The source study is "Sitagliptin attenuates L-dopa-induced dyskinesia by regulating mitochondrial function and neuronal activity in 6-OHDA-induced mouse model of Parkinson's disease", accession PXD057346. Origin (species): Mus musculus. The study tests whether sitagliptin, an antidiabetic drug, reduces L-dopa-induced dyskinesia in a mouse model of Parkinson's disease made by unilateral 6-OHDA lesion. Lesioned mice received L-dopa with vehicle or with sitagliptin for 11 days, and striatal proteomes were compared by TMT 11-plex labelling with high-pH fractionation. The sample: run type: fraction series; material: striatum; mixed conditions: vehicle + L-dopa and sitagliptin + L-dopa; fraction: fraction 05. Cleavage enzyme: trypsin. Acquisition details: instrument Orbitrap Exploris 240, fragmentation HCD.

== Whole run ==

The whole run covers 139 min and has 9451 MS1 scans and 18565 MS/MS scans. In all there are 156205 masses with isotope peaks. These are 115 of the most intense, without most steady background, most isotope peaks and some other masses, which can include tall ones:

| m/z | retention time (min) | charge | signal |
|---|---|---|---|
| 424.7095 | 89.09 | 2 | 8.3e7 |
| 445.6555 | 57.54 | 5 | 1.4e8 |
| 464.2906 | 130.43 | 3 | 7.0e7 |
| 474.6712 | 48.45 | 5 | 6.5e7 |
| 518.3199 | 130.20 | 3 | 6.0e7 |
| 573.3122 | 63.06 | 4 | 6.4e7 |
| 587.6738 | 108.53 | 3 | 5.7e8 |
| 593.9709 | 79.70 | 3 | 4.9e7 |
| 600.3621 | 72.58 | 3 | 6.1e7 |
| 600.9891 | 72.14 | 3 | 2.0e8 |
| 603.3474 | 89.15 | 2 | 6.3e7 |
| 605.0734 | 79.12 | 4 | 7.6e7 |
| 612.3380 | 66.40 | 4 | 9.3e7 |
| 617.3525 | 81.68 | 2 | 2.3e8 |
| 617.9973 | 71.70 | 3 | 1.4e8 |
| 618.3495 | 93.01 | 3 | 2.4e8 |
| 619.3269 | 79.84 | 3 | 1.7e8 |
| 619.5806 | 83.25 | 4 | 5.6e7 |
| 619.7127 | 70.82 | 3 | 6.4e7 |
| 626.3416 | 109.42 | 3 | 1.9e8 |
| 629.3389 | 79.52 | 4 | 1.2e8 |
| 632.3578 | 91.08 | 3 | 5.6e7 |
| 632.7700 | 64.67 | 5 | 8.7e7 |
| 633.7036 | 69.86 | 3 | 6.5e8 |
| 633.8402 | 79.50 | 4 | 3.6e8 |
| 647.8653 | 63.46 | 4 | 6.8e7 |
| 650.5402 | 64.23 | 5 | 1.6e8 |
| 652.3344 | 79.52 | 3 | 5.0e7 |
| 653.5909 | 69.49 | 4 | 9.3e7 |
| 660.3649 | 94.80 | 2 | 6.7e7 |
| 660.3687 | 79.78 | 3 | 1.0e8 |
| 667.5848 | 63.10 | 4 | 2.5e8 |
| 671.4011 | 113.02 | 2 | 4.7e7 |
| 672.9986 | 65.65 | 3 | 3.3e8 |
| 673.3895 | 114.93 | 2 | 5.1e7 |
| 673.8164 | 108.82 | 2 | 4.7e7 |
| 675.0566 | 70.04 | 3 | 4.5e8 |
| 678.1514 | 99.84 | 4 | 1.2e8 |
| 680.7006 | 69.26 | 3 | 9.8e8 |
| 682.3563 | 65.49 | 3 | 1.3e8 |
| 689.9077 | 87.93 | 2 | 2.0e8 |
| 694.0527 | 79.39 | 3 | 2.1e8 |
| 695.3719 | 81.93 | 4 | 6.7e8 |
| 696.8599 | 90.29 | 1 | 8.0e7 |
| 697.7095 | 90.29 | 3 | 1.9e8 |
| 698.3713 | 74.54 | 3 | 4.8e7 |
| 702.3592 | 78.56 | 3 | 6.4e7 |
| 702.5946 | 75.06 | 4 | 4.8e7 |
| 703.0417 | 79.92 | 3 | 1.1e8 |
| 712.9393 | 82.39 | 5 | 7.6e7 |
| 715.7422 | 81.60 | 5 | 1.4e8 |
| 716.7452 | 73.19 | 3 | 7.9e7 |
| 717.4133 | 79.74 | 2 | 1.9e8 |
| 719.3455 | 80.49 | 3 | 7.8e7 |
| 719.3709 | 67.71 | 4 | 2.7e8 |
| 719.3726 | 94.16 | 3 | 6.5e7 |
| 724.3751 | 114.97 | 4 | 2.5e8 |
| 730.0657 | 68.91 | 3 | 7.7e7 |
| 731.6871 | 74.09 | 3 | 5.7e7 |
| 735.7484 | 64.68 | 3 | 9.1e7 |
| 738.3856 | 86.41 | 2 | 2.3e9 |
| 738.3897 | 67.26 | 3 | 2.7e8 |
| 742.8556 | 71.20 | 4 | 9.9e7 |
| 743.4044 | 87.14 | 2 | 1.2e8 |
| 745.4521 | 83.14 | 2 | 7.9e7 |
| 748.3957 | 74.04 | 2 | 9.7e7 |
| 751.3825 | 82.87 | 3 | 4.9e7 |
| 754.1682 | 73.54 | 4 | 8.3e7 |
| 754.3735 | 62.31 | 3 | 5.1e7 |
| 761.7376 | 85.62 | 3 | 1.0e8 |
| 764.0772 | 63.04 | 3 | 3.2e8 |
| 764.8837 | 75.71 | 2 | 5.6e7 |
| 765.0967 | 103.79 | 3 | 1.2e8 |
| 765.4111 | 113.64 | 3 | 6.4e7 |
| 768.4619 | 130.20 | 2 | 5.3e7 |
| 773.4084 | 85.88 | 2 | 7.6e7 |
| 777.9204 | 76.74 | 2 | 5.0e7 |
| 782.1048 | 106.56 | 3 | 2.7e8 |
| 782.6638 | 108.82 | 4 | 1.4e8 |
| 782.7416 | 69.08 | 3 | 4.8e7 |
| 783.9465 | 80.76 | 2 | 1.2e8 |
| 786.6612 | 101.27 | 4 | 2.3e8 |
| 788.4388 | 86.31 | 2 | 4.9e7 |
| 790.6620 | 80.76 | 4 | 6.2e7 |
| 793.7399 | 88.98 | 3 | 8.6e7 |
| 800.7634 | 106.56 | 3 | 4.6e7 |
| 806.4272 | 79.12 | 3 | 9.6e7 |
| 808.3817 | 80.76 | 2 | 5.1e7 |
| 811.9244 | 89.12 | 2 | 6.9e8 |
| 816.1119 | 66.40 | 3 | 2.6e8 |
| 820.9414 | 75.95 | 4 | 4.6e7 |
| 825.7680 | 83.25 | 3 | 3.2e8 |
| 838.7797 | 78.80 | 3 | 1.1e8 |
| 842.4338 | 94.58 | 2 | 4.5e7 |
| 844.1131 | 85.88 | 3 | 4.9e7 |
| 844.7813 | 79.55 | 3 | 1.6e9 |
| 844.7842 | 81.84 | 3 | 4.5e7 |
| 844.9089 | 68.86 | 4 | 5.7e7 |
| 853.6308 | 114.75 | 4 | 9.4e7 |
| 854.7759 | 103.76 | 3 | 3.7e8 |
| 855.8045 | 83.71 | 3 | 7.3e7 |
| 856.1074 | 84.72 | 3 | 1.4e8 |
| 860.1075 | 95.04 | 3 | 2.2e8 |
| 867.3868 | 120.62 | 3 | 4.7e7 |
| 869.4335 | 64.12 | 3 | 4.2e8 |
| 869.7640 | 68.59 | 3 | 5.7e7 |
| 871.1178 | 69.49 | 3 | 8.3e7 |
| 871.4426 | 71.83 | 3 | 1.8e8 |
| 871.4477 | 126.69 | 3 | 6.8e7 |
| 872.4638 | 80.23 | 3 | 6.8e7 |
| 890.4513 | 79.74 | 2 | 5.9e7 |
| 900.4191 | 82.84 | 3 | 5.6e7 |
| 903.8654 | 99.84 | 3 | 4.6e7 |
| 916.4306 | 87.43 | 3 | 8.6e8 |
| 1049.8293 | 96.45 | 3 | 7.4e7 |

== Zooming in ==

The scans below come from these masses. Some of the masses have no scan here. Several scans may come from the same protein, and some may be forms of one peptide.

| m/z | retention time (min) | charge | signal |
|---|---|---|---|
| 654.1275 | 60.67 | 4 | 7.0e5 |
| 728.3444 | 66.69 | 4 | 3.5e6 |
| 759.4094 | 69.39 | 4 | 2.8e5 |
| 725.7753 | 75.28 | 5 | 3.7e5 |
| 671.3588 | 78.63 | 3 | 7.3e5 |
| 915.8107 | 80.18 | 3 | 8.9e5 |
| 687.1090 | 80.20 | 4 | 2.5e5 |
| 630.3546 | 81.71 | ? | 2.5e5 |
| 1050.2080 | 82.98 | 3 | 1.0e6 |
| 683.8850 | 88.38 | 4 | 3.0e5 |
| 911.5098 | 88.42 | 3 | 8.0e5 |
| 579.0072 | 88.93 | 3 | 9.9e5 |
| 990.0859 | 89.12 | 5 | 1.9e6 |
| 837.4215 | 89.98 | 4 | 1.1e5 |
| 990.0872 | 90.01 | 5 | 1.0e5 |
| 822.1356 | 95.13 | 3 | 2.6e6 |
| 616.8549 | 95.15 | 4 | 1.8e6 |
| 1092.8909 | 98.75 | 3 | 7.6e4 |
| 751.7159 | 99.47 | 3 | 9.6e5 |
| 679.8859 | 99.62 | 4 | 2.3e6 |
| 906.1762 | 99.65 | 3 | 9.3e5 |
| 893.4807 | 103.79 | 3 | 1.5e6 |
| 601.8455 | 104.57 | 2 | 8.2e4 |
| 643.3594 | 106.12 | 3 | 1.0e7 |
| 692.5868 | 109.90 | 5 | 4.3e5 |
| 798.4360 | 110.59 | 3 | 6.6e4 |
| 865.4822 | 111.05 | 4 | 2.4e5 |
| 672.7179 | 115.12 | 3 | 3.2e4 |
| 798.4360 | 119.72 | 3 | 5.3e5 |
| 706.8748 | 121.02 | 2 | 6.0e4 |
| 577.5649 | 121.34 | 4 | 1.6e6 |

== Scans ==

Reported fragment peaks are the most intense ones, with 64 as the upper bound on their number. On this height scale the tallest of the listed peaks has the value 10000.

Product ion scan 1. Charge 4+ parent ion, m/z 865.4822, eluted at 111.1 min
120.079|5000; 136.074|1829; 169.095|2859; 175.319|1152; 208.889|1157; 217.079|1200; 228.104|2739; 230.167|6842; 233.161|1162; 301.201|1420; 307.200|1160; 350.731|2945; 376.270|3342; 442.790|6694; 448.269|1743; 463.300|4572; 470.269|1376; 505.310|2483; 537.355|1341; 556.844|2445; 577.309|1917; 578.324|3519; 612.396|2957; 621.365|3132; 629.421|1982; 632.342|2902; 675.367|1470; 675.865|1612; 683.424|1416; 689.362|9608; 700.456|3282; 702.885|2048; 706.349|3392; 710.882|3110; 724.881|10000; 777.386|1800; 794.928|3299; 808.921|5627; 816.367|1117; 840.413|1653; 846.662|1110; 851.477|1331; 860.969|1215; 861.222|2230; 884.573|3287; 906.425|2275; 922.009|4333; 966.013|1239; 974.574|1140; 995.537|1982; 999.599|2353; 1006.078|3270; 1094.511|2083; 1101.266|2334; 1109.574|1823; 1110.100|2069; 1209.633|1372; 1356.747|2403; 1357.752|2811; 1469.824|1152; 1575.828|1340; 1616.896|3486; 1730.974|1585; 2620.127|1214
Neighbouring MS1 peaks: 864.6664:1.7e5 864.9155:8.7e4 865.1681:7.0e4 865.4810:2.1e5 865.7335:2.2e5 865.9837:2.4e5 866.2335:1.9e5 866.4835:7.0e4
Peak labels: 120.08 [imm. F], 169.10 [int(AP)], 230.17 [whole tag], 301.20 [b1], 350.73 [y4^2], 442.79 [y6^2], 448.27 [b2], 556.84 [y8^2], 577.31 [b3], 612.40 [y3-17], 621.37 [y9^2], 629.42 [y3], 632.34 [b7^2], 683.42 [y4-17], 689.36 [b8^2], 700.46 [y4], 706.35 [b4], 724.88 [b9^2], 777.39 [b5], 808.92 [b11^2], 860.97 [precursor-18^4], 861.22 [precursor-17^4], 884.57 [y6], 906.43 [b6], 922.01 [b13^2], 995.54 [b14^2], 999.60 [y7], 1006.08 [y16^2], 1356.75 [y10], 1357.75 [y10 M+1], 1469.82 [y11], 1616.90 [y12]
Proposed peptide: (+229.16)-AFEEAEK(+229.16)NAPAIIFIDELDAIAPK(+229.16)R
Confidence: confident, 99%
Also possible: n/a
Protein: Transitional endoplasmic reticulum ATPase (Vcp, Q01853)

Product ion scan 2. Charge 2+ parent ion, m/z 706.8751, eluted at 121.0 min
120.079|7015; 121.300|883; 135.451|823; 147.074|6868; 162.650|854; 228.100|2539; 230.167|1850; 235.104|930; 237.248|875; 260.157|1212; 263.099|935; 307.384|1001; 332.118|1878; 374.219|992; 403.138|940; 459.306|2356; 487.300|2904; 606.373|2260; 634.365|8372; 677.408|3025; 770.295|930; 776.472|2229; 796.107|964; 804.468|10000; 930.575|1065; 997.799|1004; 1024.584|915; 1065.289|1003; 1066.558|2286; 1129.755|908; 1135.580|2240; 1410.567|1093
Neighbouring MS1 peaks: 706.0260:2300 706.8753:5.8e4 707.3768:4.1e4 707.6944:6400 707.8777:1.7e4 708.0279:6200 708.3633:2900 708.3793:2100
Peak labels: 120.08 [imm. F], 147.07 [y1], 230.17 [whole tag], 235.10 [int(FD-28)], 260.16 [y2], 263.10 [int(FD)], 374.22 [b2], 459.31 [a3], 487.30 [b3], 606.37 [a4], 634.37 [b4], 776.47 [a6], 804.47 [b6], 1066.56 [b8], 1135.58 [b9-18]
Proposed peptide: (+229.16)-GSIFAVFDSIQ
Confidence: confident, 99%
Also possible: n/a
Protein: Lupus La protein homolog (Ssb, P32067)

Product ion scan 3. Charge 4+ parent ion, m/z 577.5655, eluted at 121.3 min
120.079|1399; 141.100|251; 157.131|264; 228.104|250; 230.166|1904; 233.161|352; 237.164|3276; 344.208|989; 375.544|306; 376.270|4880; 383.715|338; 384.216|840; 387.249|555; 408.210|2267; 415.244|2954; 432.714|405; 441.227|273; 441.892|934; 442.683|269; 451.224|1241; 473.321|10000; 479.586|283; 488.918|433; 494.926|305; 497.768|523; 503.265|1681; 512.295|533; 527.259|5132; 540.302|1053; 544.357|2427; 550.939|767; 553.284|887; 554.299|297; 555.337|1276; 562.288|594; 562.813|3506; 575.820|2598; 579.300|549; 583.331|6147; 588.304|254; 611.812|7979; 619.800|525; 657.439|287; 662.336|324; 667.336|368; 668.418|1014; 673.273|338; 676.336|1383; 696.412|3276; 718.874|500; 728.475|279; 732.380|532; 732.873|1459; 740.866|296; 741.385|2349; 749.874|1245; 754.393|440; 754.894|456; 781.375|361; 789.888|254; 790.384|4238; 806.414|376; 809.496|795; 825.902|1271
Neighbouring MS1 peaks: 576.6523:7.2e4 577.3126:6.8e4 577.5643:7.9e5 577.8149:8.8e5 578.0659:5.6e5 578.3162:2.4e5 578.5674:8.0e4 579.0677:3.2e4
Peak labels: no assignments
Proposed peptide: no reliable match

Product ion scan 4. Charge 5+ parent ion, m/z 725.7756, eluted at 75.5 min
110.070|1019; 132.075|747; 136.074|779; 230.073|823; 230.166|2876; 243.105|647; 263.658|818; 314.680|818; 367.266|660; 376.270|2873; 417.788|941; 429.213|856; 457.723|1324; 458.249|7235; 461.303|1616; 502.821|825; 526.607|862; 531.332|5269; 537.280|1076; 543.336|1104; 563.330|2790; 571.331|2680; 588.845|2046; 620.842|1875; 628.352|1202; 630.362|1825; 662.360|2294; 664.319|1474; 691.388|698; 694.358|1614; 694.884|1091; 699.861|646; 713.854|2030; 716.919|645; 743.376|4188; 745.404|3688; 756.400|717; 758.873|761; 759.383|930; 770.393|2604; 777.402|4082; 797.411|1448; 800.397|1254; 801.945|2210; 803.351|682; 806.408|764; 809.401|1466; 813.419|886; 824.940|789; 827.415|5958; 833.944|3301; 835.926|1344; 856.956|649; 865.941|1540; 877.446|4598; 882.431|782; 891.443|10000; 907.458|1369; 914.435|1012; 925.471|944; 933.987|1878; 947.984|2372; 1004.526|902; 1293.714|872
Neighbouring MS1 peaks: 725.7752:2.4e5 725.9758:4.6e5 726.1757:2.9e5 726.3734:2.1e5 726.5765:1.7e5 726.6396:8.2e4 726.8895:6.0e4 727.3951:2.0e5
Peak labels: 230.07 [int(GDG)], 230.17 [whole tag], 243.11 [int(NQ)], 367.27 [y2^2], 376.27 [y1], 417.79 [y3^2], 458.25 [b3], 461.30 [y4^2], 531.33 [y6-64^2], 543.34 [a4], 563.33 [y6^2], 571.33 [b4], 588.85 [y7-64^2], 620.84 [y7^2], 628.35 [b5], 662.36 [y8-64^2], 664.32 [b13^2], 694.36 [y8^2], 713.85 [b14^2], 743.38 [b6], 758.87 [y9^2], 770.39 [b15^2], 777.40 [y10-64^2], 800.40 [b7], 809.40 [y10^2], 827.42 [b16^2], 833.94 [y11-64^2], 865.94 [y11^2], 882.43 [b17-18^2], 891.44 [b17^2], 914.44 [b9], 947.98 [b18^2], 1004.53 [b19^2]
Proposed peptide: (+229.16)-GGNIGDGGGAADRVINQILTEM(+15.99)DGM(+15.99)STK(+229.16)K(+229.16)
Confidence: confident, 99%
Also possible: n/a
Protein: Transitional endoplasmic reticulum ATPase (Vcp, Q01853)

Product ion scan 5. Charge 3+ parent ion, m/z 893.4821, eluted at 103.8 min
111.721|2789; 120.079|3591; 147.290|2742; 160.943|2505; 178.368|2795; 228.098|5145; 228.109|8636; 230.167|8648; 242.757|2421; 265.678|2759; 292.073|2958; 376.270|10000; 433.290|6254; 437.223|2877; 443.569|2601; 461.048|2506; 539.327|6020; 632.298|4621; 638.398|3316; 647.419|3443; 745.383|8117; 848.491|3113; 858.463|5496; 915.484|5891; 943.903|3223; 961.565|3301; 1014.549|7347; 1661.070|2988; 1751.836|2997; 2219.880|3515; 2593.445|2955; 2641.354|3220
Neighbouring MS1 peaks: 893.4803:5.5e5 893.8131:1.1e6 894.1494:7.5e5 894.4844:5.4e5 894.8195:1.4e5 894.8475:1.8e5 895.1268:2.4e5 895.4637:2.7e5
Peak labels: 230.17 [whole tag], 376.27 [y1], 433.29 [y2], 632.30 [b4], 647.42 [y4], 745.38 [b5], 848.49 [y6], 858.46 [b6], 915.48 [b7], 961.57 [y7], 1014.55 [b8]
Proposed peptide: (+229.16)-GTDELLGVM(+15.99)DQVTIINSTLGK(+229.16)
Confidence: fairly confident, 90%
Also possible: n/a
Protein: 2-amino-3-ketobutyrate coenzyme A ligase, mitochondrial (Gcat, O88986)

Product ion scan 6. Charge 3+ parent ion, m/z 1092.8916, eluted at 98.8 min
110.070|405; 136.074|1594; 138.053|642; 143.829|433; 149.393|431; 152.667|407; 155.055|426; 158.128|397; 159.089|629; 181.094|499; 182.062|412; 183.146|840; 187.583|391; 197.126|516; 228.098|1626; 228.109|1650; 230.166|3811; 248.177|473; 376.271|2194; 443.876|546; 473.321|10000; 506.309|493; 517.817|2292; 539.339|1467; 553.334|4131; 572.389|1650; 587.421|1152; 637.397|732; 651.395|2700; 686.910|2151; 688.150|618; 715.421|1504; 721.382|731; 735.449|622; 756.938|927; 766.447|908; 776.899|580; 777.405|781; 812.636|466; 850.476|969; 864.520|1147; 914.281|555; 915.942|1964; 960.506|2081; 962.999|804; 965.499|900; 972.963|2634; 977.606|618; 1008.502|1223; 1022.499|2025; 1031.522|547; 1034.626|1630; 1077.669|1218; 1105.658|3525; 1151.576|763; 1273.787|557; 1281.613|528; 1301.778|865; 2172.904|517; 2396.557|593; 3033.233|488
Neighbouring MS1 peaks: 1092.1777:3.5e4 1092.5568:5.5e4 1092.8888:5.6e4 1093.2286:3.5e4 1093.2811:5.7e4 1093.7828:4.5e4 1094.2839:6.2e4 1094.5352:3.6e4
Peak labels: 110.07 [imm. H], 136.07 [imm. Y], 230.17 [whole tag], 376.27 [y1], 517.82 [b5^2], 553.33 [b6^2], 587.42 [b1], 977.61 [b4], 1034.63 [b5], 1077.67 [a6], 1105.66 [b6], 1281.61 [y21^2]
Proposed peptide: (+229.16)-K(+229.16)QYVGAAHGMAGIYYM(+15.99)LM(+15.99)QPEAK(+229.16)
Confidence: doubtful, 35%
Also possible: (+229.16)-K(+229.16)QYVGAAHGM(+15.99)AGIYYMLM(+15.99)QPEAK(+229.16) [doubtful, 30%]; (+229.16)-K(+229.16)QYVGAAHGM(+15.99)AGIYYM(+15.99)LMQPEAK(+229.16) [doubtful, 25%]
Same sequence; the site is what is uncertain.
Protein: LanC-like protein 2 (Lancl2, Q9JJK2)

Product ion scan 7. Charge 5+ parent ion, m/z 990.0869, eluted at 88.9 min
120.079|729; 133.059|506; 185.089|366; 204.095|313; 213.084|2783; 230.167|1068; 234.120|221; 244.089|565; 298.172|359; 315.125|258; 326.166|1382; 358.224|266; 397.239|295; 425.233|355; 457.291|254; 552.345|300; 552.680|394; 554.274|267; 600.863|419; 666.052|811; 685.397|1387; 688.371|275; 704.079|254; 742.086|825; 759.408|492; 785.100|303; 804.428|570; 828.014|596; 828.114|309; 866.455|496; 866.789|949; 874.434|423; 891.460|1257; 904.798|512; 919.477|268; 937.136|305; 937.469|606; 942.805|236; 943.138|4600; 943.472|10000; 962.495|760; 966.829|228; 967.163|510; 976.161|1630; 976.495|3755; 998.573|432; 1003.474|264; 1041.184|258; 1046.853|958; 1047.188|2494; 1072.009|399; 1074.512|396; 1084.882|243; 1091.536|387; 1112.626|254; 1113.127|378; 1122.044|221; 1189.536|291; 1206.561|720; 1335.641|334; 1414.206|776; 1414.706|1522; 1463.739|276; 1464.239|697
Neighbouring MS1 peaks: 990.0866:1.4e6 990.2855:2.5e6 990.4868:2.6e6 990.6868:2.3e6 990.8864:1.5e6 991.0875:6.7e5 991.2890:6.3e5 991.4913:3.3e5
Peak labels: 120.08 [imm. F], 133.06 [y1], 185.09 [int(PD-28)], 204.10 [y2], 213.08 [int(PD)], 230.17 [whole tag], 244.09 [int(EN)], 315.13 [y3-18], 326.17 [int(PDL)], 358.22 [b1], 425.23 [int(VPDL)], 457.29 [b2], 552.35 [b9^3], 552.68 [b9^3 M+1], 554.27 [int(PDLVE)], 600.86 [b7^2], 666.05 [b12^3], 685.40 [b4], 688.37 [int(SK(+229.16)NE)], 742.09 [b14^3], 785.10 [b15^3], 804.43 [y5], 828.01 [b9^2], 828.11 [b16^3], 866.46 [b17^3], 866.79 [b17^3 M+1], 874.43 [y6-17], 891.46 [y6], 904.80 [b18^3], 943.14 [b19^3], 943.47 [b19^3 M+1], 962.50 [y7], 976.16 [b20^3], 976.50 [b20^3 M+1], 998.57 [b12^2], 1046.85 [b22^3], 1047.19 [b22^3 M+1], 1074.51 [y8-17], 1091.54 [y8], 1112.63 [b14^2], 1113.13 [b14^2 M+1], 1189.54 [y9-17], 1206.56 [y9], 1414.21 [b19^2], 1414.71 [b19^2 M+1], 1463.74 [b20^2], 1464.24 [b20^2 M+1]
Proposed peptide: (+229.16)-QVLDSK(+229.16)APK(+229.16)PEDIDEEDDDVPDLVENFDEASK(+229.16)NEAN
Confidence: confident, 99%
Also possible: n/a
Protein: Transcription factor BTF3 homolog 4 (Btf3l4, Q9CQH7)

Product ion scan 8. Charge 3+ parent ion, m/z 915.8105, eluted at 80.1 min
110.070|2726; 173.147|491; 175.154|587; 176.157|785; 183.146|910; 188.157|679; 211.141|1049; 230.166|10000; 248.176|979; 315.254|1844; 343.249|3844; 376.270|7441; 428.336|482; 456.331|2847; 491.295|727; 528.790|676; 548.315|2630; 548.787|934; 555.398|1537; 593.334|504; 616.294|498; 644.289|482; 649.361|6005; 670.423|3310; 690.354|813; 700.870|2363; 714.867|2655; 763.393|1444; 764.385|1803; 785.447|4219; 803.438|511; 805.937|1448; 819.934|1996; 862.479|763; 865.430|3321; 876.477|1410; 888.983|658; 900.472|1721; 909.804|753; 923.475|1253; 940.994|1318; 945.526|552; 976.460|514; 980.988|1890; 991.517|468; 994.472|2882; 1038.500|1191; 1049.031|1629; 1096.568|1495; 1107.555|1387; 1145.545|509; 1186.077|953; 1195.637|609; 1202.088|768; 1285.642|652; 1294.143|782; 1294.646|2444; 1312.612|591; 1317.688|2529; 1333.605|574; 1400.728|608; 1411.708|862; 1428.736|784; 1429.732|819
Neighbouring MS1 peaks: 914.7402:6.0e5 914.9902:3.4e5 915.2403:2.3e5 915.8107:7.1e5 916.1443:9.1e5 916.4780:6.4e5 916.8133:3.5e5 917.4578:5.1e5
Peak labels: 183.15 [int(PL-28)], 211.14 [int(PL)], 230.17 [whole tag], 315.25 [a1], 343.25 [b1], 376.27 [y1], 428.34 [a2], 456.33 [b2], 491.30 [y2], 528.79 [b7^2], 548.32 [y3], 548.79 [b8-17^2], 555.40 [b3], 649.36 [y4], 670.42 [b4], 714.87 [b11^2], 763.39 [b12^2], 764.39 [y5], 785.45 [b5], 819.93 [b13^2], 865.43 [y6], 876.48 [b14^2], 900.47 [b6], 909.80 [precursor-18^3], 923.48 [y15^2], 940.99 [b15^2], 976.46 [y7-18], 980.99 [y16^2], 991.52 [b16^2], 994.47 [y7], 1038.50 [y17^2], 1049.03 [b17^2], 1096.57 [b8-17], 1107.56 [y8], 1145.55 [y19^2], 1195.64 [b9-17], 1202.09 [y20^2], 1317.69 [y10], 1400.73 [a11], 1411.71 [b11-17], 1428.74 [b11], 1429.73 [b11 M+1]
Proposed peptide: (+229.16)-LLVDDDRGVSEPLLETDTGDK(+229.16)
Confidence: confident, 99%
Also possible: n/a
Protein: Lysosomal alpha-mannosidase (Man2b1, O09159)

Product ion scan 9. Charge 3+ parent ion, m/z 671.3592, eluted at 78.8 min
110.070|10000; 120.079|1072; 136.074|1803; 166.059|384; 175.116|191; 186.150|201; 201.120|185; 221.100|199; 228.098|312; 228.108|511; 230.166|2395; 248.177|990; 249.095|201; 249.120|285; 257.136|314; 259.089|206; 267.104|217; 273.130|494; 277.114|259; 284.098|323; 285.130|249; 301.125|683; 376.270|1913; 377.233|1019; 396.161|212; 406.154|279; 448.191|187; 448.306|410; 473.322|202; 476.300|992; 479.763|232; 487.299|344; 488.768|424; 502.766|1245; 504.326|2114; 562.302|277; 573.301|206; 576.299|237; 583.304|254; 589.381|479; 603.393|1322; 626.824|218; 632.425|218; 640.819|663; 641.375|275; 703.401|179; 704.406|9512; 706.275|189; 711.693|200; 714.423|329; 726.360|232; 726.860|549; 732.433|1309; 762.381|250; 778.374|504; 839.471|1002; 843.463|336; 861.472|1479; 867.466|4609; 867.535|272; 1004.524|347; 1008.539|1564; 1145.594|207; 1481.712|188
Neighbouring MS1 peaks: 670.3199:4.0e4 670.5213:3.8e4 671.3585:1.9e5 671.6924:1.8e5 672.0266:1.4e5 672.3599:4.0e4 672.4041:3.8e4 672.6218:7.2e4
Peak labels: 110.07 [imm. H], 120.08 [imm. F], 136.07 [imm. Y], 230.17 [whole tag], 249.12 [int(FE-28)], 257.14 [int(HF-28)], 259.09 [int(EE)], 273.13 [int(YH-28)], 277.11 [int(FE)], 285.13 [int(HF)], 301.13 [int(YH)], 376.27 [y1], 377.23 [b1], 406.15 [int(FEE)], 448.19 [int(YHF)], 448.31 [a2], 476.30 [b2], 487.30 [y2-17], 502.77 [b6^2], 504.33 [y2], 573.30 [y7^2], 576.30 [b7^2], 589.38 [b3], 603.39 [y3], 640.82 [b8^2], 704.41 [b4], 714.42 [y4-18], 732.43 [y4], 839.47 [a5], 843.46 [y5-18], 861.47 [y5], 867.47 [b5], 1004.52 [b6], 1008.54 [y6], 1145.59 [y7]
Proposed peptide: (+229.16)-FVLDYHFEEVQK(+229.16)
Confidence: confident, 99%
Also possible: n/a
Protein: Copine-2 (Cpne2, P59108)

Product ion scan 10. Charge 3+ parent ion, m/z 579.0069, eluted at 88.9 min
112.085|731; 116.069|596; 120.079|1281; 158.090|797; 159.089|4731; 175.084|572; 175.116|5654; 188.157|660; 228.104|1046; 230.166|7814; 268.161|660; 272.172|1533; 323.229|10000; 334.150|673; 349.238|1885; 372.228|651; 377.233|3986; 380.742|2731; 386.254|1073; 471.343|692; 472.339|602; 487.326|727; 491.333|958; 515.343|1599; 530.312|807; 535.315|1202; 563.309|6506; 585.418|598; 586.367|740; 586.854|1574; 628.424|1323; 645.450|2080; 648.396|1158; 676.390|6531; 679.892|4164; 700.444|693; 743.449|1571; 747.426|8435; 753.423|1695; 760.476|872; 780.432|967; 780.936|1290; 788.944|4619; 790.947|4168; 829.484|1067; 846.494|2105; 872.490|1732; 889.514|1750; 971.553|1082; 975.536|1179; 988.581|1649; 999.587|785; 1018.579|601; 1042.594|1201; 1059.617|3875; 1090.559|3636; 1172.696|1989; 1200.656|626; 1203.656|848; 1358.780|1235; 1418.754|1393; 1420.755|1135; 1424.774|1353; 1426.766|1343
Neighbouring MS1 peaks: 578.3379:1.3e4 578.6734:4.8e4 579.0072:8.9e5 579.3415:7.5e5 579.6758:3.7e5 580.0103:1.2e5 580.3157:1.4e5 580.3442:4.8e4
Peak labels: 112.09 [imm. R-17], 120.08 [imm. F], 158.09 [y1-17], 159.09 [imm. W], 175.12 [y1], 230.17 [whole tag], 323.23 [y3^2], 349.24 [a1], 372.23 [y4-17^2], 377.23 [b1], 380.74 [y4^2], 471.34 [int(LK(+229.16))], 515.34 [y2-17], 530.31 [y7^2], 535.32 [a2], 563.31 [b2], 586.37 [int(DLK(+229.16))], 586.85 [y8^2], 628.42 [y3-17], 645.45 [y3], 648.40 [a3], 676.39 [b3], 679.89 [y9^2], 743.45 [y4-17], 747.43 [b4], 760.48 [y4], 846.49 [b5], 872.49 [y5-17], 889.51 [y5], 971.55 [y6-17], 975.54 [b6], 988.58 [y6], 1042.59 [y7-17], 1059.62 [y7], 1090.56 [b7], 1172.70 [y8], 1358.78 [y9]
Proposed peptide: (+229.16)-FWLAVEDLK(+229.16)R
Confidence: confident, 99%
Also possible: n/a
Protein: Regulator of G-protein signaling 7 (Rgs7, O54829)

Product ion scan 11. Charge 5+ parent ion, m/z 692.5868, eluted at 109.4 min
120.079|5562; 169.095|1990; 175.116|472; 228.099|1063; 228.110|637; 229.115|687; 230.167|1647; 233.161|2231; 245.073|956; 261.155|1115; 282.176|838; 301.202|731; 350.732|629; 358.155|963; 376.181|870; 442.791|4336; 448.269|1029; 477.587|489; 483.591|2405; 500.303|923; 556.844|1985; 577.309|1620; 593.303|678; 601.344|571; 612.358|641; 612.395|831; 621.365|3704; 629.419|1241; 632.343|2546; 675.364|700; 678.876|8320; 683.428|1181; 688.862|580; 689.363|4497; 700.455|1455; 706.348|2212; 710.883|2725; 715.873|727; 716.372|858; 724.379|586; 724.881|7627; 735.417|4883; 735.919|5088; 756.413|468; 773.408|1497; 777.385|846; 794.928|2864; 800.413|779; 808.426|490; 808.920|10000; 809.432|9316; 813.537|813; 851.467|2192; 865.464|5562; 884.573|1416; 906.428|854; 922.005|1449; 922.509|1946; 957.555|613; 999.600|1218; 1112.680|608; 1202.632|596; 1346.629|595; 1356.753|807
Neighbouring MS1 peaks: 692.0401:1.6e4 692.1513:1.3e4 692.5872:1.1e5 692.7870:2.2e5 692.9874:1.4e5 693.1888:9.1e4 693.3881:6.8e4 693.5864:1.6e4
Same neutral mass as scan 1, at another charge, but 2 min earlier. Recurring here: that scan's y4, y4^2, y6, y6^2, y7, y8^2, y9^2 and y10.
Peak labels: 120.08 [imm. F], 169.10 [int(AP)], 175.12 [y1], 229.12 [int(ID)], 230.17 [whole tag], 233.16 [int(IF-28)], 245.07 [int(DE)], 261.16 [int(IF)], 282.18 [int(PAI)], 301.20 [b1], 350.73 [y4^2], 358.16 [int(IDE)], 376.18 [int(FID)], 442.79 [y6^2], 448.27 [b2], 500.30 [y7^2], 556.84 [y8^2], 577.31 [b3], 601.34 [int(EK(+229.16)N)], 612.36 [y9-18^2], 612.40 [y3-17], 621.37 [y9^2], 629.42 [y3], 632.34 [b7^2], 678.88 [y10^2], 683.43 [y4-17], 689.36 [b8^2], 700.46 [y4], 706.35 [b4], 715.87 [b9-18^2], 716.37 [b9-17^2], 724.88 [b9^2], 735.42 [y11^2], 735.92 [y11^2 M+1], 773.41 [b10^2], 777.39 [b5], 800.41 [b11-17^2], 808.92 [b11^2], 813.54 [y5], 865.46 [b12^2], 884.57 [y6], 906.43 [b6], 922.01 [b13^2], 922.51 [b13^2 M+1], 957.56 [y15^2], 999.60 [y7], 1112.68 [y8], 1356.75 [y10]
Proposed peptide: (+229.16)-AFEEAEK(+229.16)NAPAIIFIDELDAIAPK(+229.16)R
Confidence: confident, 99%
Also possible: n/a
Protein: Transitional endoplasmic reticulum ATPase (Vcp, Q01853)

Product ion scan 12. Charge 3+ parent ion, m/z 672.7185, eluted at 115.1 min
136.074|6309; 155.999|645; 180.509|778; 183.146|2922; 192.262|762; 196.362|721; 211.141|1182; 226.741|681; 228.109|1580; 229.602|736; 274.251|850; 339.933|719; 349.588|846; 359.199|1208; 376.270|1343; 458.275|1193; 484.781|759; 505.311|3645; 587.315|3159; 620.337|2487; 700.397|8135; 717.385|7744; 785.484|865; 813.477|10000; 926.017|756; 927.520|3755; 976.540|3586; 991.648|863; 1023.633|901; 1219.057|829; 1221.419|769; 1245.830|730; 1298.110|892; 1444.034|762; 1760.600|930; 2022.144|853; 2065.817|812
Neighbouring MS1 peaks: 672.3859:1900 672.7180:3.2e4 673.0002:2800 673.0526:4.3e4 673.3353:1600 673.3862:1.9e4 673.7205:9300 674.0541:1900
Peak labels: 136.07 [imm. Y], 183.15 [int(IP-28)], 211.14 [int(IP)], 359.20 [y4^2], 376.27 [y1], 458.28 [b2], 505.31 [y2], 587.32 [b3], 620.34 [y3], 700.40 [b4], 717.39 [y4], 785.48 [a5], 813.48 [b5], 927.52 [y6], 976.54 [b6]
Proposed peptide: (+229.16)-LDQ(+0.98)LIYIPLPDEK(+229.16)
Confidence: confident, 99%
Also possible: n/a
Protein: Transitional endoplasmic reticulum ATPase (Vcp, Q01853)

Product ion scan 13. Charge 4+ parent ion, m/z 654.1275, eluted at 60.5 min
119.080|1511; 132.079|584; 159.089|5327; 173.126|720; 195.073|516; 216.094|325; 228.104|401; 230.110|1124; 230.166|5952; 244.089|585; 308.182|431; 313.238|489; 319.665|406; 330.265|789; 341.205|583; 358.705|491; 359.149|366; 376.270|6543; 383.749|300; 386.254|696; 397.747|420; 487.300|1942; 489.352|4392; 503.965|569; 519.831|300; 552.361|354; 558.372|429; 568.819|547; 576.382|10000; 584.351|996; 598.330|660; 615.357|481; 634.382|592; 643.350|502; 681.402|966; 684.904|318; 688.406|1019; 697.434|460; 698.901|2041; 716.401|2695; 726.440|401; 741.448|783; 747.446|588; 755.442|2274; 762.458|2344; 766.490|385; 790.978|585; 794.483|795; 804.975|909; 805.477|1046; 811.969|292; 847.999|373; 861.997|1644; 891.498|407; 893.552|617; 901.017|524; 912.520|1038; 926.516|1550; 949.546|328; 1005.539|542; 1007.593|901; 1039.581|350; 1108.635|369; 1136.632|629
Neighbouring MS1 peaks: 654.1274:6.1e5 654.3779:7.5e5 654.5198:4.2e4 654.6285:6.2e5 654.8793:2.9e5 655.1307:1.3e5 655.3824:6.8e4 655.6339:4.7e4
Peak labels: 159.09 [imm. W], 216.09 [int(NE-28)], 230.11 [b2], 230.17 [whole tag], 244.09 [int(NE)], 358.71 [b4^2], 359.15 [b3], 376.27 [y1], 487.30 [int(EK(+229.16))], 489.35 [y2], 503.97 [b9^3], 552.36 [int(K(+229.16)PP)], 558.37 [y3-18], 576.38 [y3], 584.35 [int(EK(+229.16)P)], 615.36 [int(QEK(+229.16))], 634.38 [b7^2], 681.40 [int(EK(+229.16)PP)], 688.41 [a4], 697.43 [int(PK(+229.16)EL)], 698.90 [b8^2], 716.40 [b4], 755.44 [b9^2], 762.46 [y4], 794.48 [int(PPK(+229.16)EL)], 804.98 [b10^2], 805.48 [b10^2 M+1], 862.00 [b11^2], 891.50 [y5], 893.55 [int(PPK(+229.16)ELV)], 901.02 [y11^2], 926.52 [b12^2], 949.55 [y12^2], 1005.54 [y6]
Proposed peptide: TQEK(+229.16)PPK(+229.16)ELVNEWSLK(+229.16)
Confidence: confident, 99%
Also possible: n/a
Protein: Charged multivesicular body protein 3 (Chmp3, Q9CQ10)

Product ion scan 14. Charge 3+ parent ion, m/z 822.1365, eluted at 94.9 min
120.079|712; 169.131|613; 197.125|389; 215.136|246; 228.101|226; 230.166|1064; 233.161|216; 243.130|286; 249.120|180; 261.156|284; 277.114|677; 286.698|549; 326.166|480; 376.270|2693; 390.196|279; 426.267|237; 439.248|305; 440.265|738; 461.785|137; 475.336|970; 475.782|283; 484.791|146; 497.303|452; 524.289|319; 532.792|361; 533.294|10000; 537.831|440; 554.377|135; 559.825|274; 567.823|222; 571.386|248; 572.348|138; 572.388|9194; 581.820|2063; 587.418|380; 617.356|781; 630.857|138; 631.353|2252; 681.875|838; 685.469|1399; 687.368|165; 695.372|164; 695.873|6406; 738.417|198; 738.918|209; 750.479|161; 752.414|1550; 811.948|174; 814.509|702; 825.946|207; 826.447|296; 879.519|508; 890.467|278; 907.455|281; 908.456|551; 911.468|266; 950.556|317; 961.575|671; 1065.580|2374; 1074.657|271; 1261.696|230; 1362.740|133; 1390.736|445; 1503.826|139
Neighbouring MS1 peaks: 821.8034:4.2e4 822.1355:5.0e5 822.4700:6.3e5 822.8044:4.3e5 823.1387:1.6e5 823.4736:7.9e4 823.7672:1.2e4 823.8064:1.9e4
Peak labels: 120.08 [imm. F], 169.13 [int(PV-28)], 197.13 [int(PV)], 215.14 [int(EL-28)], 230.17 [whole tag], 233.16 [int(LF-28)], 243.13 [int(EL)], 249.12 [int(FE-28)], 261.16 [int(LF)], 277.11 [int(FE)], 286.70 [y3^2], 326.17 [int(PVE)], 376.27 [y1], 390.20 [int(ELF)], 439.25 [int(PVEL)], 440.27 [b3^2], 475.34 [y2], 475.78 [b4^2], 524.29 [b5-18^2], 533.29 [b5^2], 537.83 [y7^2], 554.38 [y3-18], 572.39 [y3], 581.82 [b6^2], 587.42 [b1], 631.35 [b7^2], 685.47 [y4], 695.87 [b8^2], 750.48 [b2], 752.41 [b9^2], 814.51 [y5], 825.95 [b10^2], 826.45 [b10^2 M+1], 879.52 [b3], 890.47 [b11^2], 950.56 [b4], 961.58 [y6], 1065.58 [b5], 1074.66 [y7], 1261.70 [b7], 1362.74 [a8], 1390.74 [b8], 1503.83 [b9]
Proposed peptide: (+229.16)-K(+229.16)YEADPVELFEIPVK(+229.16)
Confidence: confident, 99%
Also possible: n/a
Protein: Glycerophosphocholine phosphodiesterase GPCPD1 (Gpcpd1, Q8C0L9)

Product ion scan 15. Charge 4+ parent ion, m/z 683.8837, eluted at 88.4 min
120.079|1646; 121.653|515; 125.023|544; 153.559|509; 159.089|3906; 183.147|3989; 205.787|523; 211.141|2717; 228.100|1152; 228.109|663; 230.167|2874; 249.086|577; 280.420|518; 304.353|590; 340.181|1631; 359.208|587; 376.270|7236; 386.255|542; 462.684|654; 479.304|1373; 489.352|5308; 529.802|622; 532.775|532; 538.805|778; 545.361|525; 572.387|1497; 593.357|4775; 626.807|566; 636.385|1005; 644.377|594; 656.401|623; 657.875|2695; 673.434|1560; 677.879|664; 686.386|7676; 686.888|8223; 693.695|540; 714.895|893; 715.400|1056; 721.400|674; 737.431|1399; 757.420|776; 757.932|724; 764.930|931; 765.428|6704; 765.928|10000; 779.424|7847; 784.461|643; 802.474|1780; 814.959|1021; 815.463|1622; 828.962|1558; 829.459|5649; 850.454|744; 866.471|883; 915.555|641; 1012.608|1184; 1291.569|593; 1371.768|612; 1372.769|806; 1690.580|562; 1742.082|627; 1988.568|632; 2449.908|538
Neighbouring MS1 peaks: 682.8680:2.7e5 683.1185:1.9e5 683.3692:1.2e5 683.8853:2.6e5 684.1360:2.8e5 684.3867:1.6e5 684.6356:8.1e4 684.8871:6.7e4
Peak labels: 159.09 [imm. W], 183.15 [int(PL-28)], 211.14 [int(PL)], 230.17 [whole tag], 249.09 [int(TM(+15.99))], 340.18 [int(PLE)], 359.21 [b1], 376.27 [y1], 479.30 [b4^2], 489.35 [y2], 529.80 [y7-18^2], 538.81 [y7^2], 572.39 [y3-64], 593.36 [b6^2], 636.39 [y3], 657.88 [b7^2], 673.43 [y4-64], 677.88 [b8-17^2], 686.39 [b8^2], 686.89 [b8^2 M+1], 737.43 [y4], 779.42 [b9^2], 802.47 [y5-64], 828.96 [b10^2], 866.47 [y5], 915.56 [y6-64], 1012.61 [y7-64], 1371.77 [b8], 1372.77 [b8 M+1]
Proposed peptide: (+229.16)-EQIK(+229.16)LDEGWVPLETM(+15.99)IK(+229.16)
Confidence: confident, 99%
Also possible: n/a
Protein: Lupus La protein homolog (Ssb, P32067)

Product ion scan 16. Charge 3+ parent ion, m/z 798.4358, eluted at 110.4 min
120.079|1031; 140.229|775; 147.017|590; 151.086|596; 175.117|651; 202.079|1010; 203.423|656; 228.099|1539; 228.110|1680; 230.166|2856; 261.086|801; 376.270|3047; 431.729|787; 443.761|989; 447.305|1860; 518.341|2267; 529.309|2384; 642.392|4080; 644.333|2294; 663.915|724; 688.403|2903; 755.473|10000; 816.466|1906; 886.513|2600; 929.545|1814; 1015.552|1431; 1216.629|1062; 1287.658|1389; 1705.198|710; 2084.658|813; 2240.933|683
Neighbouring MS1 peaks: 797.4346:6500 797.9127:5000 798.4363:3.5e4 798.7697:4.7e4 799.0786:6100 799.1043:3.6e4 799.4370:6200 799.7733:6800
Peak labels: 202.08 [int(SN)], 230.17 [whole tag], 261.09 [int(ME)], 376.27 [y1], 431.73 [y6-18^2], 447.31 [y2], 518.34 [y3], 529.31 [b3], 642.39 [b4], 688.40 [y5-64], 755.47 [b5], 816.47 [y6-64], 886.51 [b6], 929.55 [y7-64], 1015.55 [b7], 1216.63 [b9], 1287.66 [b10]
Proposed peptide: (+229.16)-ALDLLMESNAIIQSM(+15.99)AAK(+229.16)
Confidence: confident, 99%
Also possible: n/a
Protein: 2-amino-3-ketobutyrate coenzyme A ligase, mitochondrial (Gcat, O88986)

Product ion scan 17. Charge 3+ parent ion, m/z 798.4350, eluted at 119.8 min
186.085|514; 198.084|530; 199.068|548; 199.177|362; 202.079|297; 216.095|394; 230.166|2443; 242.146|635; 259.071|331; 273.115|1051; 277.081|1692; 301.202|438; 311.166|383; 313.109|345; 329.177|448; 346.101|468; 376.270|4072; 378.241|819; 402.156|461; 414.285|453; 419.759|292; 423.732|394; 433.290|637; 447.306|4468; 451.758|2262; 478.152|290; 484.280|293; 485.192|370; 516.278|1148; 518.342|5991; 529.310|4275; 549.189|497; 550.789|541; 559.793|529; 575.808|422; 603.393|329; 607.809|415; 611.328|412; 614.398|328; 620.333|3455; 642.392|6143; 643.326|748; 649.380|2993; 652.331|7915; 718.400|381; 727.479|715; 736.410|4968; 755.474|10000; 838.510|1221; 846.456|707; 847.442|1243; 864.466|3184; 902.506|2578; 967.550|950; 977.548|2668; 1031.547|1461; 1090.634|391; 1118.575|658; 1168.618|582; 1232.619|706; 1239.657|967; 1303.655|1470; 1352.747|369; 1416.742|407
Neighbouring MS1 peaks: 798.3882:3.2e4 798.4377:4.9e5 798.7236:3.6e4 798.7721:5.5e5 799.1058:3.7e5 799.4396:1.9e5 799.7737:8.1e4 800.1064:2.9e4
Same precursor as scan 16, but 9 min later. A modification may sit on another residue here, which would move the fragments between the two sites. The peaks in common include that scan's b3, b4, b5, y1, y2 and y3.
Peak labels: 186.09 [int(NA)], 198.08 [int(QS-18)], 202.08 [int(SN)], 216.10 [int(QS)], 230.17 [whole tag], 242.15 [int(IQ)], 259.07 [int(M(+15.99)E-18)], 273.12 [int(SNA)], 277.08 [int(M(+15.99)E)], 301.20 [b1], 311.17 [int(IQS-18)], 329.18 [int(IQS)], 376.27 [y1], 402.16 [int(ESNA)], 414.29 [b2], 423.73 [y6-18^2], 447.31 [y2], 478.15 [int(M(+15.99)ESN)], 518.34 [y3], 529.31 [b3], 614.40 [a4], 642.39 [b4], 649.38 [y4], 718.40 [y5-18], 727.48 [a5], 736.41 [y5], 755.47 [b5], 838.51 [b6-64], 846.46 [y6-18], 847.44 [y6-17], 864.47 [y6], 902.51 [b6], 967.55 [b7-64], 977.55 [y7], 1031.55 [b7], 1090.63 [y8], 1118.58 [b8], 1168.62 [b9-64], 1232.62 [b9], 1239.66 [b10-64], 1303.66 [b10], 1352.75 [b11-64], 1416.74 [b11]
Proposed peptide: (+229.16)-ALDLLM(+15.99)ESNAIIQSMAAK(+229.16)
Confidence: confident, 99%
Also possible: n/a
Protein: 2-amino-3-ketobutyrate coenzyme A ligase, mitochondrial (Gcat, O88986)

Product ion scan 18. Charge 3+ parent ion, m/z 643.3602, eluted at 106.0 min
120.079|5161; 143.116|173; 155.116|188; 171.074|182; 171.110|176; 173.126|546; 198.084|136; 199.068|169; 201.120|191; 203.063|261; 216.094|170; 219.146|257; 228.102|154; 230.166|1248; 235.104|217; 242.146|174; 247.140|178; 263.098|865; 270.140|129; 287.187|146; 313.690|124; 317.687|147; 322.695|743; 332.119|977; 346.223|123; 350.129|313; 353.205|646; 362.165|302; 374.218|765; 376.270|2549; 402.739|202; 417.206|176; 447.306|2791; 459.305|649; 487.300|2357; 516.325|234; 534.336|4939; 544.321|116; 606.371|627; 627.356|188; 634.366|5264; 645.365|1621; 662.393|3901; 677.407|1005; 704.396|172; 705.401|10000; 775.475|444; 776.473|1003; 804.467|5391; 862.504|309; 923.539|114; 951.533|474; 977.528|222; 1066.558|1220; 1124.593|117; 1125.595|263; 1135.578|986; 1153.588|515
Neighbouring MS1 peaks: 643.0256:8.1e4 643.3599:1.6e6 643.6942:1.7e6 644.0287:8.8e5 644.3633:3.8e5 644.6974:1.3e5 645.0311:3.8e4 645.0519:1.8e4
Compared with scan 2, this peptide measures about 515.32 Da heavier. Recurring here: that scan's b2, b3, b4, b6 and b8. Shifted by that mass: scan 2's y1 to 662.39 (y4 here), y2 to 775.48 (y5 here).
Peak labels: 120.08 [imm. F], 143.12 [int(AV-28)], 171.11 [int(AV)], 173.13 [int(SI-28)], 198.08 [int(QS-18)], 201.12 [int(SI)], 203.06 [int(DS)], 216.09 [int(QS)], 219.15 [int(VF-28)], 230.17 [whole tag], 235.10 [int(FD-28)], 242.15 [int(IQ)], 247.14 [int(VF)], 263.10 [int(FD)], 287.19 [b1], 322.70 [y4-18^2], 332.12 [int(FDS-18)], 346.22 [a2], 350.13 [int(FDS)], 362.17 [int(VFD)], 374.22 [b2], 376.27 [y1], 447.31 [y2], 459.31 [a3], 487.30 [b3], 516.33 [y3-18], 534.34 [y3], 606.37 [a4], 634.37 [b4], 645.37 [y4-17], 662.39 [y4], 677.41 [a5], 705.40 [b5], 775.48 [y5], 776.47 [a6], 804.47 [b6], 862.50 [y6], 923.54 [a7], 951.53 [b7], 977.53 [y7], 1066.56 [b8], 1124.59 [y8], 1125.60 [a9], 1135.58 [b9-18], 1153.59 [b9]
Proposed peptide: (+229.16)-GSIFAVFDSIQSAK(+229.16)
Confidence: confident, 99%
Also possible: n/a
Protein: Lupus La protein homolog (Ssb, P32067)

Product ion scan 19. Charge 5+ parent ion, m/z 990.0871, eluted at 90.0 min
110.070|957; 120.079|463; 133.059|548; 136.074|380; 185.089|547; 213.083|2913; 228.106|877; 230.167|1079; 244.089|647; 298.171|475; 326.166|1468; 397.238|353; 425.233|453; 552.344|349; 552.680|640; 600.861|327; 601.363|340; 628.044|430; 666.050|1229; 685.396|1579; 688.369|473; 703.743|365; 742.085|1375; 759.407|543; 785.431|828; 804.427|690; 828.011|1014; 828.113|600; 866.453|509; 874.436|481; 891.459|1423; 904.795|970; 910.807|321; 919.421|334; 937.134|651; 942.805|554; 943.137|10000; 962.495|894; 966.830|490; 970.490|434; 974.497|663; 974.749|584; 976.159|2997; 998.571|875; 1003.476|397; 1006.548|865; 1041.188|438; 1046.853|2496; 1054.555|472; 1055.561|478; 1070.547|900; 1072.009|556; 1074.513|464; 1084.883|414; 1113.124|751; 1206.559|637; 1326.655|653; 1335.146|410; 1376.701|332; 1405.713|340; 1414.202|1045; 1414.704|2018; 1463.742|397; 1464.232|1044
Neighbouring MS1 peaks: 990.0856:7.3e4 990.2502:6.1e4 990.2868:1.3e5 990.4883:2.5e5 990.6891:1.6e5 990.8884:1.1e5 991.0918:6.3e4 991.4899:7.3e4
Same precursor as scan 7. Shared peaks include scan 7's b20^2, b20^3, b22^3, y1, y5, y6, y7 and y9.
Peak labels: 120.08 [imm. F], 133.06 [y1], 185.09 [int(PD-28)], 213.08 [int(PD)], 230.17 [whole tag], 244.09 [int(EN)], 326.17 [int(PDL)], 425.23 [int(VPDL)], 552.34 [b9^3], 552.68 [b9^3 M+1], 600.86 [b7^2], 601.36 [b7^2 M+1], 666.05 [b12^3], 685.40 [b4], 688.37 [int(SK(+229.16)NE)], 703.74 [b13^3], 742.09 [b14^3], 804.43 [y5], 828.01 [b9^2], 828.11 [b16^3], 866.45 [b17^3], 874.44 [y6-17], 891.46 [y6], 904.80 [b18^3], 943.14 [b19^3], 962.50 [y7], 976.16 [b20^3], 998.57 [b12^2], 1046.85 [b22^3], 1074.51 [y8-17], 1206.56 [y9], 1414.20 [b19^2], 1414.70 [b19^2 M+1], 1463.74 [b20^2], 1464.23 [b20^2 M+1]
Proposed peptide: (+229.16)-QVLDSK(+229.16)APK(+229.16)PEDIDEEDDDVPDLVENFDEASK(+229.16)NEAN
Confidence: fairly confident, 90%
Also possible: n/a
Protein: Transcription factor BTF3 homolog 4 (Btf3l4, Q9CQH7)

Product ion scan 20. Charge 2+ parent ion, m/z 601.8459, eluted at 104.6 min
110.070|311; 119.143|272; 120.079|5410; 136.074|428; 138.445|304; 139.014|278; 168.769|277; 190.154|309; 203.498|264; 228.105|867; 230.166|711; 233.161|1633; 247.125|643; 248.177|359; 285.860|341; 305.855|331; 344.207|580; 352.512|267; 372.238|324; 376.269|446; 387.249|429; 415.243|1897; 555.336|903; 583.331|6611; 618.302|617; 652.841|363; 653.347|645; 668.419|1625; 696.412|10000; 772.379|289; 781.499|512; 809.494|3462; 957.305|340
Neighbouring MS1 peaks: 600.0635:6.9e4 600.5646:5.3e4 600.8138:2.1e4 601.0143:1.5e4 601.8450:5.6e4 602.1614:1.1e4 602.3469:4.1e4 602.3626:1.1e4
Peak labels: 120.08 [imm. F], 230.17 [whole tag], 247.13 [y2], 344.21 [b1], 387.25 [a2], 415.24 [b2], 555.34 [a4], 583.33 [b4], 668.42 [a5], 696.41 [b5], 781.50 [a6], 809.49 [b6]
Proposed peptide: (+229.16)-NAPAIIFID
Confidence: confident, 99%
Also possible: n/a
Protein: Transitional endoplasmic reticulum ATPase (Vcp, Q01853) (or a close relative)

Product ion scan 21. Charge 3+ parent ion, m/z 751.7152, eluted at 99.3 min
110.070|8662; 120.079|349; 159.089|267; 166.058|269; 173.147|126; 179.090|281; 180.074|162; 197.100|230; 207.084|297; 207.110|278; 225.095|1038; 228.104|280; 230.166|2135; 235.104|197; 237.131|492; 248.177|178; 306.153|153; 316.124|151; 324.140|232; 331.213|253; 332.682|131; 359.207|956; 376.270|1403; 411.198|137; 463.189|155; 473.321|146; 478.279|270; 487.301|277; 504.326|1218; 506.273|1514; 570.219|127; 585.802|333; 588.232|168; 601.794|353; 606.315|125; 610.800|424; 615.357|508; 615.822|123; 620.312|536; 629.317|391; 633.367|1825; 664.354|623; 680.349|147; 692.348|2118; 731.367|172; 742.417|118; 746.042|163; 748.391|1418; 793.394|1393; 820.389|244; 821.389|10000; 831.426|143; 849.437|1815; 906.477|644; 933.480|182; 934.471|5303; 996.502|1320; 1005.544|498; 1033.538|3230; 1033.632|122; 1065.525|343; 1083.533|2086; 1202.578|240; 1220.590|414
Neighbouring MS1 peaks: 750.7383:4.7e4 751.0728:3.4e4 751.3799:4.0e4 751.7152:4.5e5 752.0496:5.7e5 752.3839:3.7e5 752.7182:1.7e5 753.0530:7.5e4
Peak labels: 110.07 [imm. H], 120.08 [imm. F], 159.09 [imm. W], 197.10 [int(HS-28)], 207.08 [int(HS-18)], 207.11 [int(SF-28)], 225.10 [int(HS)], 230.17 [whole tag], 235.10 [int(SF)], 237.13 [int(VH)], 316.12 [int(WE)], 331.21 [a1], 359.21 [b1], 376.27 [y1], 463.19 [int(FWE)], 478.28 [a2], 487.30 [y2-17], 504.33 [y2], 506.27 [b2], 585.80 [b7^2], 601.79 [y8-18^2], 610.80 [y8^2], 615.36 [y3-18], 620.31 [b8-18^2], 629.32 [b8^2], 633.37 [y3], 664.35 [a3], 692.35 [b3], 731.37 [y4-17], 746.04 [precursor-17^3], 748.39 [y4], 793.39 [a4], 821.39 [b4], 831.43 [y5-18], 849.44 [y5], 906.48 [a5], 934.47 [b5], 996.50 [y6], 1005.54 [a6], 1033.54 [b6], 1065.53 [y7-18], 1083.53 [y7], 1202.58 [y8-18], 1220.59 [y8]
Proposed peptide: (+229.16)-EFWEIVHSFTDEQK(+229.16)
Confidence: confident, 99%
Also possible: n/a
Protein: Ubiquitin-protein ligase E3A (Ube3a, O08759)

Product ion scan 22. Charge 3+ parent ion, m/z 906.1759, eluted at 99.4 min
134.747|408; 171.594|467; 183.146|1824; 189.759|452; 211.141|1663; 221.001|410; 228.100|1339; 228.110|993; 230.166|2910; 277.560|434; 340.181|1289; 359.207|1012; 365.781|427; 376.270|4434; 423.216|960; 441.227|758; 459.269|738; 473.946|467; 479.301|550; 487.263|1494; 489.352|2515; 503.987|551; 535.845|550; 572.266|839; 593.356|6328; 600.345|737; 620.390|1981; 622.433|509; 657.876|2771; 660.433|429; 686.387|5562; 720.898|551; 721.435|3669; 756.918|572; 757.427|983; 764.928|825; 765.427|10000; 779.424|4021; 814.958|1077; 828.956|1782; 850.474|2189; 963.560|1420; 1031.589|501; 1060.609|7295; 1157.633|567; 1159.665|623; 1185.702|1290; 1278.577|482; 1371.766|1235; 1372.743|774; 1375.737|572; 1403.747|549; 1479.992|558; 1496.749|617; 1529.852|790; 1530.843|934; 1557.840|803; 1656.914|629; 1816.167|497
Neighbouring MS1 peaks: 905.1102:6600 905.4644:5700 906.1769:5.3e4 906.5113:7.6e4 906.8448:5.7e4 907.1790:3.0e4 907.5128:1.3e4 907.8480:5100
Against scan 15, the neutral mass is about 16.00 Da lighter. The peaks in common include scan 15's b6^2, b7^2, b8, b8^2, b9^2, b10^2, y1 and y2. Moved by the same mass: scan 15's y3 to 620.39, y4 to 721.44, y5 to 850.47.
Peak labels: 183.15 [int(PL-28)], 211.14 [int(PL)], 230.17 [whole tag], 340.18 [int(PLE)], 359.21 [b1], 376.27 [y1], 441.23 [int(PLET)], 459.27 [a2], 479.30 [b4^2], 487.26 [b2], 489.35 [y2], 535.85 [b5^2], 572.27 [int(PLETM)], 593.36 [b6^2], 600.35 [b3], 620.39 [y3], 657.88 [b7^2], 686.39 [b8^2], 721.44 [y4], 779.42 [b9^2], 828.96 [b10^2], 850.47 [y5], 963.56 [y6], 1060.61 [y7], 1185.70 [b6], 1371.77 [b8], 1529.85 [a9], 1530.84 [a9 M+1], 1557.84 [b9], 1656.91 [b10]
Proposed peptide: (+229.16)-EQIK(+229.16)LDEGWVPLETMIK(+229.16)
Confidence: confident, 99%
Also possible: n/a
Protein: Lupus La protein homolog (Ssb, P32067)

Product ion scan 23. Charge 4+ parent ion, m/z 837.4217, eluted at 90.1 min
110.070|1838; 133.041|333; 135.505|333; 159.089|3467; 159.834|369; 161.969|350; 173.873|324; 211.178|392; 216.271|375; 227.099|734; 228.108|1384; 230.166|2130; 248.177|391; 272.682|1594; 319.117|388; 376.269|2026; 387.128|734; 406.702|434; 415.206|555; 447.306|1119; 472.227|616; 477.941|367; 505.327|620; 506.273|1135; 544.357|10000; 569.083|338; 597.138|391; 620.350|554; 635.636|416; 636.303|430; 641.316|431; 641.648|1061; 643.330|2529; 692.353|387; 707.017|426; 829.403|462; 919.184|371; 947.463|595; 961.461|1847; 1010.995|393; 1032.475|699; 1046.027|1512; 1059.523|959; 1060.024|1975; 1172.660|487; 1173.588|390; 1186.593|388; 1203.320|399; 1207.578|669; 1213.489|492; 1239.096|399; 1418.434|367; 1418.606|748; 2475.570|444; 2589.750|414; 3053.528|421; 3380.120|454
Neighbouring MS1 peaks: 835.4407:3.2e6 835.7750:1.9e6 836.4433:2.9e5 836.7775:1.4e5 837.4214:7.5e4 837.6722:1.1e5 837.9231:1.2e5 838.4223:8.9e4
Peak labels: 110.07 [imm. H], 133.04 [imm. C(cam)], 159.09 [imm. W], 227.10 [int(PE)], 230.17 [whole tag], 272.68 [y3^2], 376.27 [y1], 387.13 [int(PEC(+57.02))], 415.21 [b4^2], 447.31 [y2], 472.23 [b5^2], 505.33 [int(FK(+229.16))], 506.27 [b2], 544.36 [y3], 620.35 [int(DFK(+229.16))], 641.32 [b11^3], 643.33 [b3], 829.40 [b4], 961.46 [b11^2], 1059.52 [b13^2], 1060.02 [b13^2 M+1]
Proposed peptide: (+229.16)-EFHWNTEEDFK(+229.16)PVPEC(+57.02)WIPAK(+229.16)
Confidence: fairly confident, 90%
Also possible: n/a
Protein: RNA ligase 1 (Rlig1, Q8BHN7)

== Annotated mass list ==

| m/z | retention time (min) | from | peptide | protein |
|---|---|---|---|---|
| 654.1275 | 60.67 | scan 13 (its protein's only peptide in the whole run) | TQEK(+229.16)PPK(+229.16)ELVNEWSLK(+229.16) | Chmp3 (rests on one peptide) |
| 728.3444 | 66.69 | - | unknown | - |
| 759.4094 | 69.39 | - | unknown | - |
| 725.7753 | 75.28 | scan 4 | (+229.16)-GGNIGDGGGAADRVINQILTEM(+15.99)DGM(+15.99)STK(+229.16)K(+229.16) | Vcp |
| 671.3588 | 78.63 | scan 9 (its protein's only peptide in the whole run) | (+229.16)-FVLDYHFEEVQK(+229.16) | Cpne2 (rests on one peptide) |
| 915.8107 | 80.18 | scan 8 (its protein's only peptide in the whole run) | (+229.16)-LLVDDDRGVSEPLLETDTGDK(+229.16) | Man2b1 (rests on one peptide) |
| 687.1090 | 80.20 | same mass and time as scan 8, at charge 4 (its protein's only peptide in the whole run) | (+229.16)-LLVDDDRGVSEPLLETDTGDK(+229.16) | Man2b1 (rests on one peptide) |
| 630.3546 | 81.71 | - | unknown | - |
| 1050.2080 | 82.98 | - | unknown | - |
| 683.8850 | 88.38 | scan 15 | (+229.16)-EQIK(+229.16)LDEGWVPLETM(+15.99)IK(+229.16) | Ssb |
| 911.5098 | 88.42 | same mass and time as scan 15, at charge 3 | (+229.16)-EQIK(+229.16)LDEGWVPLETM(+15.99)IK(+229.16) | Ssb |
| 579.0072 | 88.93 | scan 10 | (+229.16)-FWLAVEDLK(+229.16)R | Rgs7 |
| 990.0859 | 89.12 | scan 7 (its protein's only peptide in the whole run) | (+229.16)-QVLDSK(+229.16)APK(+229.16)PEDIDEEDDDVPDLVENFDEASK(+229.16)NEAN | Btf3l4 (rests on one peptide) |
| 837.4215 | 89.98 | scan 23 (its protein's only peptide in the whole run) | (+229.16)-EFHWNTEEDFK(+229.16)PVPEC(+57.02)WIPAK(+229.16) | Rlig1 (rests on one peptide) |
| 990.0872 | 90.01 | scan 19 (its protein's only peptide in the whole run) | (+229.16)-QVLDSK(+229.16)APK(+229.16)PEDIDEEDDDVPDLVENFDEASK(+229.16)NEAN | Btf3l4 (rests on one peptide) |
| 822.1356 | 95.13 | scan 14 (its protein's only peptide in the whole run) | (+229.16)-K(+229.16)YEADPVELFEIPVK(+229.16) | Gpcpd1 (rests on one peptide) |
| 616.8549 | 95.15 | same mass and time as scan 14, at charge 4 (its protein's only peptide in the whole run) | (+229.16)-K(+229.16)YEADPVELFEIPVK(+229.16) | Gpcpd1 (rests on one peptide) |
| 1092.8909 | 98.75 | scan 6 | (+229.16)-K(+229.16)QYVGAAHGMAGIYYM(+15.99)LM(+15.99)QPEAK(+229.16) (site uncertain) | Lancl2 |
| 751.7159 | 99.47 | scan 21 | (+229.16)-EFWEIVHSFTDEQK(+229.16) | Ube3a |
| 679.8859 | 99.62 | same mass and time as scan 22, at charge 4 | (+229.16)-EQIK(+229.16)LDEGWVPLETMIK(+229.16) | Ssb |
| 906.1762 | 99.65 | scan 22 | (+229.16)-EQIK(+229.16)LDEGWVPLETMIK(+229.16) | Ssb |
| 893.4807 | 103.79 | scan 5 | (+229.16)-GTDELLGVM(+15.99)DQVTIINSTLGK(+229.16) | Gcat |
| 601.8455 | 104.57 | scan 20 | (+229.16)-NAPAIIFID | Vcp (or a close relative) |
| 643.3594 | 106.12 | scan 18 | (+229.16)-GSIFAVFDSIQSAK(+229.16) | Ssb |
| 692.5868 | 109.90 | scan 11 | (+229.16)-AFEEAEK(+229.16)NAPAIIFIDELDAIAPK(+229.16)R | Vcp |
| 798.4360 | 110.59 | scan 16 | (+229.16)-ALDLLMESNAIIQSM(+15.99)AAK(+229.16) | Gcat |
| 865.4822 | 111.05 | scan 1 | (+229.16)-AFEEAEK(+229.16)NAPAIIFIDELDAIAPK(+229.16)R | Vcp |
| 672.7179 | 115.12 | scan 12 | (+229.16)-LDQ(+0.98)LIYIPLPDEK(+229.16) | Vcp |
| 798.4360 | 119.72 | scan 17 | (+229.16)-ALDLLM(+15.99)ESNAIIQSMAAK(+229.16) | Gcat |
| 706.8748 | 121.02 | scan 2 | (+229.16)-GSIFAVFDSIQ | Ssb |
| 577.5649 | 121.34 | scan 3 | unknown | - |

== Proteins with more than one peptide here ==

- Scans 1, 4, 11, 12 and 20: 4 peptides of Transitional endoplasmic reticulum ATPase (Vcp, Q01853). These scans cover residues 289-313, 587-615 and 639-651 of its 806 residues. 1 of the peptides could also come from a close relative.
- Scans 2, 15, 18 and 22: 3 peptides of Lupus La protein homolog (Ssb, P32067). These scans cover residues 38-54 and 152-165 of its 415 residues.
- Scans 5, 16 and 17: 2 peptides of 2-amino-3-ketobutyrate coenzyme A ligase, mitochondrial (Gcat, O88986). These scans cover residues 242-262 and 306-323 of its 416 residues.